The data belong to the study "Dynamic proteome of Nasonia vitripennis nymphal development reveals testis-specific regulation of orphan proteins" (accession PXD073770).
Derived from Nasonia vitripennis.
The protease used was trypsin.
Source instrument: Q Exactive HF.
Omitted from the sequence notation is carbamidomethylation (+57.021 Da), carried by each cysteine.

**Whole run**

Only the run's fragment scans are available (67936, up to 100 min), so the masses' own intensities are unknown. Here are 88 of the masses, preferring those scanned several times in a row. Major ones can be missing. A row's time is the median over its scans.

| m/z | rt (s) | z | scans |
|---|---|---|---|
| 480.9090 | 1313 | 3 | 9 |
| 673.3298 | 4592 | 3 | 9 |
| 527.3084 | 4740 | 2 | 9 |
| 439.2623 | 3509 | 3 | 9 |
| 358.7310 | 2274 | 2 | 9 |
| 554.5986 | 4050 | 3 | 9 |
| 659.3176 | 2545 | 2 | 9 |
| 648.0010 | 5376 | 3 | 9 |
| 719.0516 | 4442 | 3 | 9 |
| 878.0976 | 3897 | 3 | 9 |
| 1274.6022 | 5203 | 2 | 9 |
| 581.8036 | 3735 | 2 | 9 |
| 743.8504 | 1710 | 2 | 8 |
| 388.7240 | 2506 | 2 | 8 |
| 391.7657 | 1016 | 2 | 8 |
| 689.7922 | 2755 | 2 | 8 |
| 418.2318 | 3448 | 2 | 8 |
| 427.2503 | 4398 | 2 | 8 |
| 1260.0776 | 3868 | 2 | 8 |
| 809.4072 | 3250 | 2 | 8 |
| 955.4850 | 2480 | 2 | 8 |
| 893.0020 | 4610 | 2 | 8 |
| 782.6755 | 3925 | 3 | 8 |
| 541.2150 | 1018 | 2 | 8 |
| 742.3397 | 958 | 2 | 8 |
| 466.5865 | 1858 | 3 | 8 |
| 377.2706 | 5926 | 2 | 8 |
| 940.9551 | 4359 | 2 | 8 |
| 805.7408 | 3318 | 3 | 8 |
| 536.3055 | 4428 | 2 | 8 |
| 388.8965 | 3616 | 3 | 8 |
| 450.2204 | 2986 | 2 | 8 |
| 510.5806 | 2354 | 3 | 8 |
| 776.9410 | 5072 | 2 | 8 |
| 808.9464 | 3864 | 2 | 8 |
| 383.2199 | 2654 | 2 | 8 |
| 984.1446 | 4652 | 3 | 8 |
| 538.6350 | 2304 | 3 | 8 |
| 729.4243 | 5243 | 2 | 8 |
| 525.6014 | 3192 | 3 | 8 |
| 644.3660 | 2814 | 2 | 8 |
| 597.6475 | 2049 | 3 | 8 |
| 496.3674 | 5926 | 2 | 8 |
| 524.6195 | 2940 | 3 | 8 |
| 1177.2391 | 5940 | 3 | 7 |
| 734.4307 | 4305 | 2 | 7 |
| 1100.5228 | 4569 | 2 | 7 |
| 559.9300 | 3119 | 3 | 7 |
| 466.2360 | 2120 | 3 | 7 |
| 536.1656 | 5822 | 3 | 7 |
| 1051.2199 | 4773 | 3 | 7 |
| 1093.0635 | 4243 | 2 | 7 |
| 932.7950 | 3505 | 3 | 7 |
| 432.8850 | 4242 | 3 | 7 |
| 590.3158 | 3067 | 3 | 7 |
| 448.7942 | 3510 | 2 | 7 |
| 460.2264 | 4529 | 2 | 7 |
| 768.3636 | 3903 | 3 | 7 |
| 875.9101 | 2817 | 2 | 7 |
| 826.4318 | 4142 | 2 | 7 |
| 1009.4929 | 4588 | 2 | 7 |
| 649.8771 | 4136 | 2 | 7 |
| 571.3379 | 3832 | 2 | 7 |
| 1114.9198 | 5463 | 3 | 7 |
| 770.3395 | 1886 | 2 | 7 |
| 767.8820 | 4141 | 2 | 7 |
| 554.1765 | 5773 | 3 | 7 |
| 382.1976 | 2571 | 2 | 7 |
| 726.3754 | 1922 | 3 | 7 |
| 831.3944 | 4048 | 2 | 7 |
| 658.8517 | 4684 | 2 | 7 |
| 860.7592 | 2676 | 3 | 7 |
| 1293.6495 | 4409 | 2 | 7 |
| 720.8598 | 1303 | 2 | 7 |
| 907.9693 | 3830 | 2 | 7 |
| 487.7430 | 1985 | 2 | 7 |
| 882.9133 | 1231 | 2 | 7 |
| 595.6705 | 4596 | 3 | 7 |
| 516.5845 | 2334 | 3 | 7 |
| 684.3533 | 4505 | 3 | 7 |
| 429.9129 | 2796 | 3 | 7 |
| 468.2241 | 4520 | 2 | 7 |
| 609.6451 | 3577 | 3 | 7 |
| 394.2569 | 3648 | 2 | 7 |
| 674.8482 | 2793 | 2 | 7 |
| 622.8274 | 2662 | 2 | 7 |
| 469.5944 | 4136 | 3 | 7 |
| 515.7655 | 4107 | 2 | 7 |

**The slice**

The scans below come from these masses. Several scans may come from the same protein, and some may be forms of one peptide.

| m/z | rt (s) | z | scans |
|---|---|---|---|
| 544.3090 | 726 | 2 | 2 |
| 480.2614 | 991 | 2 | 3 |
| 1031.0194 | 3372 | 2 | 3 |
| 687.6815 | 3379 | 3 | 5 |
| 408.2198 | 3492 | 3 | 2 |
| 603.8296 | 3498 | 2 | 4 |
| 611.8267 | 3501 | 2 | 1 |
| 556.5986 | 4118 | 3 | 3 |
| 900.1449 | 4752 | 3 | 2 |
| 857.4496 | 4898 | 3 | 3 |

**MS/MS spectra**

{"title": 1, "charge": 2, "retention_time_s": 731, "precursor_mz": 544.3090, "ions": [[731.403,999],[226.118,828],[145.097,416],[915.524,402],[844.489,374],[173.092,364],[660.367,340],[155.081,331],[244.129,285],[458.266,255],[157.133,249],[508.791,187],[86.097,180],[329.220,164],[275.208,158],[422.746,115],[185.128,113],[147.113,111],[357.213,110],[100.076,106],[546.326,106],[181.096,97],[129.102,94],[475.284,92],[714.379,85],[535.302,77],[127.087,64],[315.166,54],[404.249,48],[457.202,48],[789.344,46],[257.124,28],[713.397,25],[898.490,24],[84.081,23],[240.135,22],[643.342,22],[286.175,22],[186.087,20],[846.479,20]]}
Marked peaks: 84.081 imm(K-NH3), 86.097 imm(L/I), 129.102 y_1-H2O, 145.097 a_2, 147.113 y_1, 155.081 b_2-H2O, 157.133 internal AI-CO, 173.092 b_2, 185.128 internal AI, 186.087 internal AN, 226.118 b_3-H2O, 244.129 b_3, 257.124 internal ANA, 275.208 y_2, 286.175 internal TAI, 329.220 a_4, 357.213 b_4, 404.249 y_3, 422.746 y_8 2+, 458.266 y_9 2+, 475.284 y_4, 508.791 y_10 2+, 535.302 parent-H2O 2+, 546.326 y_5, 643.342 y_6-NH3, 660.367 y_6, 713.397 y_7-H2O, 714.379 y_7-NH3, 731.403 y_7, 844.489 y_8, 898.490 y_9-NH3, 915.524 y_9
Proposed peptides:
1. ATAIANAAEKK 99%
Protein: Myosin heavy chain, muscle (A0A7M7QTN5)

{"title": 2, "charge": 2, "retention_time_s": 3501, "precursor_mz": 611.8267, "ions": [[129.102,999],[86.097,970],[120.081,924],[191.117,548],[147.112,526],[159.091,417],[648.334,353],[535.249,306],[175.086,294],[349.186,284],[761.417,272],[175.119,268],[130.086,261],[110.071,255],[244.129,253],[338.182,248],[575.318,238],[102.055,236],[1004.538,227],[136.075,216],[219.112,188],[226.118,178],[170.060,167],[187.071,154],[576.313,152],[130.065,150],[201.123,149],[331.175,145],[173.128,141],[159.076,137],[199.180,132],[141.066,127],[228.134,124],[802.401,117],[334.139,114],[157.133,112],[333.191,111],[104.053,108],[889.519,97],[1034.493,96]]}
Marked peaks: 86.097 imm(L/I), 102.055 imm(E), 120.081 imm(F), 129.102 y_1-H2O, 130.086 y_1-NH3, 147.112 y_1, 159.076 internal GE-CO, 159.091 imm(W), 187.071 internal GE, 191.117 a_2, 219.112 b_2, 244.129 internal DK, 331.175 y_2-H2O, 334.139 b_3, 349.186 y_2, 535.249 y_4, 575.318 b_5, 576.313 y_9 2+, 648.334 y_5, 761.417 y_6, 889.519 y_7, 1004.538 y_8
Proposed peptides:
1. AFDKIIGEW[Oxidation]K 75%
2. another sequence or form 25%
Protein: Myosin heavy chain, muscle (A0A7M7QTN5), if the peptide is right

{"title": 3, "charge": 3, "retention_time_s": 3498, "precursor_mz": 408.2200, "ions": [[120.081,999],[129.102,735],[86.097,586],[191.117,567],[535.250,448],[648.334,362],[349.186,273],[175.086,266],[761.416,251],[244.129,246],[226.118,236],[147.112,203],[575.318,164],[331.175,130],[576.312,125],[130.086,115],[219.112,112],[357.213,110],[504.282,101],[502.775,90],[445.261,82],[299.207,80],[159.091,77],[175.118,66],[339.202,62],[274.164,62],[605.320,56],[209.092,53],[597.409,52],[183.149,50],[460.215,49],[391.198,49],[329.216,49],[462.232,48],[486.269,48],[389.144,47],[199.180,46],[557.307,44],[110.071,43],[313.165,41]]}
Marked peaks: 86.097 imm(L/I), 120.081 imm(F), 129.102 y_1-H2O, 130.086 y_1-NH3, 147.112 y_1, 159.091 imm(W), 191.117 a_2, 219.112 b_2, 244.129 internal DK, 331.175 y_2-H2O, 349.186 y_2, 357.213 internal DKI, 389.144 internal GEW[Oxidation], 391.198 internal FDK, 445.261 y_7 2+, 460.215 y_3-H2O, 462.232 b_4, 502.775 y_8 2+, 504.282 internal FDKI, 535.250 y_4, 557.307 b_5-H2O, 575.318 b_5, 576.312 y_9 2+, 648.334 y_5, 761.416 y_6
Proposed peptides:
1. AFDKIIGEW[Oxidation]K 90%
Protein: Myosin heavy chain, muscle (A0A7M7QTN5)

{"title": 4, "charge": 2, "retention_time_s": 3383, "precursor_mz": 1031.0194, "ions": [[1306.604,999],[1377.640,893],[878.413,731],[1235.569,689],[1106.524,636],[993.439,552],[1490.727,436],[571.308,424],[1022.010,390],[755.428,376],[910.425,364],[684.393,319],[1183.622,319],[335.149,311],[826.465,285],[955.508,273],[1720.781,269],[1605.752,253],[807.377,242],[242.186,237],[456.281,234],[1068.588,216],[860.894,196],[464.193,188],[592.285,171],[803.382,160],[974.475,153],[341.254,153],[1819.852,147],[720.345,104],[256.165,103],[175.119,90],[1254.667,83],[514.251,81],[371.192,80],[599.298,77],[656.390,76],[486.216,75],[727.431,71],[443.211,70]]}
Marked peaks: 175.119 y_1, 242.186 b_2, 256.165 internal LAA, 335.149 y_2, 341.254 b_3, 371.192 internal DLAA, 443.211 internal VDDL, 456.281 b_4, 464.193 y_3, 571.308 b_5, 592.285 y_4, 684.393 b_6, 720.345 y_5, 727.431 a_7, 755.428 b_7, 803.382 y_14 2+, 807.377 y_6, 826.465 b_8, 860.894 y_15 2+, 878.413 y_7, 910.425 y_16 2+, 955.508 b_9, 974.475 y_17 2+, 993.439 y_8, 1022.010 parent-H2O 2+, 1068.588 b_10, 1106.524 y_9, 1183.622 b_11, 1235.569 y_10, 1254.667 b_12, 1306.604 y_11, 1377.640 y_12, 1490.727 y_13, 1605.752 y_14, 1720.781 y_15, 1819.852 y_16
Proposed peptides:
1. LKVDDLAAELDASQKECR 99%
Protein: Myosin heavy chain, muscle (A0A7M7QTN5)

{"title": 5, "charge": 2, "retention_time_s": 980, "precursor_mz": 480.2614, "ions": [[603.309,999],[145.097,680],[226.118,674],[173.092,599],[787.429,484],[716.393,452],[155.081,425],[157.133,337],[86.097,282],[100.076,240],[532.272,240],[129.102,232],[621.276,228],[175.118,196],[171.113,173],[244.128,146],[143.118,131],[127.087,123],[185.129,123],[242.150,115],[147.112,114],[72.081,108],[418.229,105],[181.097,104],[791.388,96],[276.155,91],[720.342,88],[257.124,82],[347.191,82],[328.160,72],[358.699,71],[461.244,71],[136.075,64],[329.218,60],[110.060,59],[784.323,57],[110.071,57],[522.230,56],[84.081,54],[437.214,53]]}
Relative to scan 1, this peptide measures about 128.10 Da lighter. Recurring here: scan 1's b_2, b_3 and y_1. Shifted by that mass: that scan's y_3 to 276.155 (y_2 here), y_4 to 347.191 (y_3 here), y_5 to 418.229 (y_4 here), y_6 to 532.272 (y_5 here), y_7 to 603.309 (y_6 here).
Marked peaks: 84.081 imm(K-NH3), 86.097 imm(L/I), 129.102 y_1-H2O, 145.097 a_2, 147.112 y_1, 155.081 b_2-H2O, 157.133 internal AI-CO, 173.092 b_2, 185.129 internal AI, 226.118 b_3-H2O, 244.128 b_3, 257.124 internal ANA, 276.155 y_2, 328.160 internal ANAA, 347.191 y_3, 358.699 y_7 2+, 418.229 y_4, 532.272 y_5, 603.309 y_6, 716.393 y_7, 787.429 y_8
Proposed peptides:
1. ATAIANAAEK 99%
Protein: Myosin heavy chain, muscle (A0A7M7QTN5)
Looks chimeric with: VAAVCAAGSR [z=2] - 171.113 b_2, 175.118 y_1, 242.150 b_3, 461.244 y_5, 621.276 y_6, 720.342 y_7

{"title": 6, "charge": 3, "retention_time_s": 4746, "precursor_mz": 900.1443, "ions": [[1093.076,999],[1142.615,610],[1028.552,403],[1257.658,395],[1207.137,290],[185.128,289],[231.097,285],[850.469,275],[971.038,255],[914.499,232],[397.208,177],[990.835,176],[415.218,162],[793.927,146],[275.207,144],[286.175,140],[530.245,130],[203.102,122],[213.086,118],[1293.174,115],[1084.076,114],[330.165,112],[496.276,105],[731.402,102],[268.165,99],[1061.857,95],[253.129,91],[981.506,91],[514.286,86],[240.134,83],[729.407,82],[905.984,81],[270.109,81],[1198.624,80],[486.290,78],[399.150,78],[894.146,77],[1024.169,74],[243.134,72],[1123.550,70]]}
Marked peaks: 185.128 b_2, 203.102 internal TE-CO, 213.086 internal TE-H2O, 231.097 internal TE, 243.134 internal LE, 268.165 b_3-H2O, 275.207 y_2, 286.175 b_3, 330.165 internal TEV, 397.208 b_4-H2O, 415.218 b_4, 486.290 a_5, 496.276 b_5-H2O, 514.286 b_5, 729.407 y_14 2+, 731.402 y_7, 793.927 y_15 2+, 850.469 y_16 2+, 894.146 parent-H2O 3+, 905.984 y_17-NH3 2+, 914.499 y_17 2+, 971.038 y_18 2+, 1028.552 y_19 2+, 1084.076 y_20-H2O 2+, 1093.076 y_20 2+, 1142.615 y_21 2+, 1198.624 y_22-NH3 2+, 1207.137 y_22 2+, 1257.658 y_23 2+, 1293.174 y_24 2+
Proposed peptides:
1. LATEVEDLQLEVDRATAIANAAEKK 99%
Protein: Myosin heavy chain, muscle (A0A7M7QTN5)

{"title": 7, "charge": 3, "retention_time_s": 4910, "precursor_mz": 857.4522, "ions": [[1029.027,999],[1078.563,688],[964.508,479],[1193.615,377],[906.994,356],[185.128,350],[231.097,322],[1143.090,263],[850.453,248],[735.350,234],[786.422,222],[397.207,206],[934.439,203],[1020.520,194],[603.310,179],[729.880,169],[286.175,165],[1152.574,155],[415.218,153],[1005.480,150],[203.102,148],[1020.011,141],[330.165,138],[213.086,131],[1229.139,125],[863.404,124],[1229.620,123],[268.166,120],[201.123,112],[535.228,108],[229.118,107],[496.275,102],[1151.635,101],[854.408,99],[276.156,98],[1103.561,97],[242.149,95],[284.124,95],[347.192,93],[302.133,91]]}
Relative to scan 6, this peptide measures about 128.08 Da lighter. Recurring here: that scan's b_2, b_3 and b_4. Moved by the same mass, divided by the ion's charge: scan 6's y_15 2+ to 729.880 (y_14 2+ here), y_16 2+ to 786.422 (y_15 2+ here), y_17 2+ to 850.453 (y_16 2+ here), y_18 2+ to 906.994 (y_17 2+ here), y_19 2+ to 964.508 (y_18 2+ here).
Marked peaks: 185.128 b_2, 201.123 internal EV-CO, 203.102 internal TE-CO, 213.086 internal TE-H2O, 229.118 internal EV, 231.097 internal TE, 242.149 internal LQ, 268.166 b_3-H2O, 276.156 y_2, 284.124 internal ATE-H2O, 286.175 b_3, 302.133 internal ATE, 330.165 y_3-NH3, 347.192 y_3, 397.207 b_4-H2O, 415.218 b_4, 496.275 b_5-H2O, 603.310 y_6, 729.880 y_14 2+, 786.422 y_15 2+, 850.453 y_16 2+, 906.994 y_17 2+, 964.508 y_18 2+, 1020.520 y_19-NH3 2+, 1029.027 y_19 2+, 1078.563 y_20 2+, 1103.561 b_21-H2O 2+, 1143.090 y_21 2+, 1193.615 y_22 2+, 1229.139 y_23 2+
Proposed peptides:
1. LATEVEDLQLEVDRATAIANAAEK 99%
Protein: Myosin heavy chain, muscle (A0A7M7QTN5)

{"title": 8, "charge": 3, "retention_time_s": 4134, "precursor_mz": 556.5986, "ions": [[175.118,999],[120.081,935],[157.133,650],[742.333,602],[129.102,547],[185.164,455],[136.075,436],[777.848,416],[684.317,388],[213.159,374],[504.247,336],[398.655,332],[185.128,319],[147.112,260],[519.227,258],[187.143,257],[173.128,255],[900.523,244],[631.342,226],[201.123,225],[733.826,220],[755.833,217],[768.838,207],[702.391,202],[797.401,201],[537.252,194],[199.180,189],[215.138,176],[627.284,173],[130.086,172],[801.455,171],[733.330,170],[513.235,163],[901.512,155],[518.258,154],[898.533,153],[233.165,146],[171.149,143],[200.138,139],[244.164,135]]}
Compared with scan 7, the neutral mass is about 902.56 Da lighter. Shared peaks include scan 7's b_2. Shifted by that mass, divided by the ion's charge: scan 7's y_18 2+ to 513.235 (y_8 2+ here), y_20 2+ to 627.284 (y_10 2+ here), y_22 2+ to 742.333 (y_12 2+ here), y_23 2+ to 777.848 (y_13 2+ here).
Marked peaks: 157.133 a_2, 175.118 y_1, 185.128 b_2, 513.235 y_8 2+, 518.258 y_4, 627.284 y_10 2+, 631.342 y_5, 733.330 y_12-H2O 2+, 733.826 y_12-NH3 2+, 742.333 y_12 2+, 768.838 y_13-H2O 2+, 777.848 y_13 2+
Proposed peptides:
1. LATEVEDLQLEVDR with a calcium ion in place of two protons (+37.947 Da); the site is not settled 90%
Protein: Myosin heavy chain, muscle (A0A7M7QTN5)

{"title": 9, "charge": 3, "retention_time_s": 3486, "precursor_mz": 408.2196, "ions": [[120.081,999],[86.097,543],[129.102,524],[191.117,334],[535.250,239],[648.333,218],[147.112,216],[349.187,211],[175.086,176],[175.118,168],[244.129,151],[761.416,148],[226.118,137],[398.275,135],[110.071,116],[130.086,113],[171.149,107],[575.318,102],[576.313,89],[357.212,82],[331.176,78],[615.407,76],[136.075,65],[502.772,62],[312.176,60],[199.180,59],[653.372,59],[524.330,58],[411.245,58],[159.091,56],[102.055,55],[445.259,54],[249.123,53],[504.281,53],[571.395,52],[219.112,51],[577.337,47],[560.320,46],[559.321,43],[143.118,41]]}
The same precursor as scan 3 and at about the same time. The peaks in common include scan 3's b_5, y_1, y_2, y_4, y_5, y_6, y_7 2+ and y_8 2+.
Marked peaks: 86.097 imm(L/I), 102.055 imm(E), 120.081 imm(F), 129.102 y_1-H2O, 130.086 y_1-NH3, 147.112 y_1, 159.091 imm(W), 191.117 a_2, 219.112 b_2, 244.129 internal DK, 331.176 y_2-H2O, 349.187 y_2, 357.212 internal DKI, 445.259 y_7 2+, 502.772 y_8 2+, 504.281 internal FDKI, 535.250 y_4, 575.318 b_5, 648.333 y_5, 761.416 y_6
Proposed peptides:
1. AFDKIIGEW[Oxidation]K 90%
Protein: Myosin heavy chain, muscle (A0A7M7QTN5)

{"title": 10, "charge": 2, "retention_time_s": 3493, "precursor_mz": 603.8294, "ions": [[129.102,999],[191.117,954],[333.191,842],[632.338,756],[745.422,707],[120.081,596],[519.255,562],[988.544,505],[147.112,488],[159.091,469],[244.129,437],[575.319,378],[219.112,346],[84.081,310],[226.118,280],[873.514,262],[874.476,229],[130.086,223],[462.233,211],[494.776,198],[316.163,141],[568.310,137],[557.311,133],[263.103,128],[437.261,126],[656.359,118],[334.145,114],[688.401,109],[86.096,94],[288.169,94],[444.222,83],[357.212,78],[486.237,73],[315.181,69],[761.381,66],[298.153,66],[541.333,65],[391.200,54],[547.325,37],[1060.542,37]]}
Relative to scan 9, this peptide measures about 15.99 Da lighter. Recurring here: that scan's b_2, b_5 and y_1. Moved by the same mass, divided by the ion's charge: scan 9's y_2 to 333.191, y_4 to 519.255, y_5 to 632.338, y_7 2+ to 437.261, y_8 2+ to 494.776.
Marked peaks: 84.081 imm(K-NH3), 86.096 imm(L/I), 120.081 imm(F), 129.102 y_1-H2O, 130.086 y_1-NH3, 147.112 y_1, 159.091 imm(W), 191.117 a_2, 219.112 b_2, 244.129 internal DK, 263.103 internal FD, 315.181 y_2-H2O, 316.163 y_2-NH3, 333.191 y_2, 357.212 internal DKI, 437.261 y_7 2+, 444.222 b_4-H2O, 462.233 b_4, 486.237 internal IGEW, 494.776 y_8 2+, 519.255 y_4, 547.325 a_5, 557.311 b_5-H2O, 568.310 y_9 2+, 575.319 b_5, 632.338 y_5, 688.401 b_6, 745.422 b_7, 873.514 y_7, 988.544 y_8, 1060.542 b_9
Proposed peptides:
1. AFDKIIGEWK 99%
Protein: Myosin heavy chain, muscle (A0A7M7QTN5)

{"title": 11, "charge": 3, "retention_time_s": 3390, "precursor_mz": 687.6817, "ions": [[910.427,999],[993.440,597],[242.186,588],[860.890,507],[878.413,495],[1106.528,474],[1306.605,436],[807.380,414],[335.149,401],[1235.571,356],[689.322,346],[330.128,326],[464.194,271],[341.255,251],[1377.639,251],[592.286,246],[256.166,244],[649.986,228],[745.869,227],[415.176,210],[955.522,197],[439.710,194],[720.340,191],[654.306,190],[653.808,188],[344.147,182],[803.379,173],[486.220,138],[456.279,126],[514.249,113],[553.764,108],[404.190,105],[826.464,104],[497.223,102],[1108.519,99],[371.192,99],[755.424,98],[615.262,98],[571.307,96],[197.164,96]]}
The same neutral mass as scan 4, in a different charge state and at about the same time. Recurring here: that scan's y_8, y_9, y_10, y_11, y_12, y_14 2+, y_15 2+ and y_16 2+.
Marked peaks: 242.186 b_2, 256.166 internal LAA, 330.128 internal VDD, 335.149 y_2, 341.255 b_3, 344.147 internal DDL, 371.192 internal DLAA, 404.190 y_6 2+, 439.710 y_7 2+, 456.279 b_4, 464.194 y_3, 497.223 y_8 2+, 553.764 y_9 2+, 571.307 b_5, 592.286 y_4, 649.986 y_17 3+, 653.808 y_11 2+, 654.306 y_11 2+ isotope, 689.322 y_12 2+, 720.340 y_5, 745.869 y_13 2+, 755.424 b_7, 803.379 y_14 2+, 807.380 y_6, 826.464 b_8, 860.890 y_15 2+, 878.413 y_7, 910.427 y_16 2+, 993.440 y_8, 1106.528 y_9, 1235.571 y_10, 1306.605 y_11, 1377.639 y_12
Proposed peptides:
1. LKVDDLAAELDASQKECR 99%
Protein: Myosin heavy chain, muscle (A0A7M7QTN5)

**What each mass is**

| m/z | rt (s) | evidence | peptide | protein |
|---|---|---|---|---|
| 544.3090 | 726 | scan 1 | ATAIANAAEKK | Myosin heavy chain, muscle (A0A7M7QTN5) |
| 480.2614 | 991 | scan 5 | ATAIANAAEK | Myosin heavy chain, muscle (A0A7M7QTN5) |
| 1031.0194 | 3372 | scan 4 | LKVDDLAAELDASQKECR | Myosin heavy chain, muscle (A0A7M7QTN5) |
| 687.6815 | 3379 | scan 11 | LKVDDLAAELDASQKECR | Myosin heavy chain, muscle (A0A7M7QTN5) |
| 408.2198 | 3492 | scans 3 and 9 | AFDKIIGEW[Oxidation]K | Myosin heavy chain, muscle (A0A7M7QTN5) |
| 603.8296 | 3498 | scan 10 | AFDKIIGEWK | Myosin heavy chain, muscle (A0A7M7QTN5) |
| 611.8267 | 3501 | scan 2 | AFDKIIGEW[Oxidation]K (uncertain) | Myosin heavy chain, muscle (A0A7M7QTN5), if the peptide is right |
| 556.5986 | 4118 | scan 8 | LATEVEDLQLEVDR and a calcium ion in place of two protons (+37.947 Da), position not fixed by the fragments | Myosin heavy chain, muscle (A0A7M7QTN5) |
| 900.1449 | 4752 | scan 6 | LATEVEDLQLEVDRATAIANAAEKK | Myosin heavy chain, muscle (A0A7M7QTN5) |
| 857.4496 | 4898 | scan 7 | LATEVEDLQLEVDRATAIANAAEK | Myosin heavy chain, muscle (A0A7M7QTN5) |

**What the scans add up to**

- Scans 1, 3, 4, 5, 6, 7, 8, 9, 10 and 11: 7 peptides of Myosin heavy chain, muscle (A0A7M7QTN5). These scans cover residues 1423-1447 and 1450-1477 of its 1965 residues. Scan 2 may belong here too.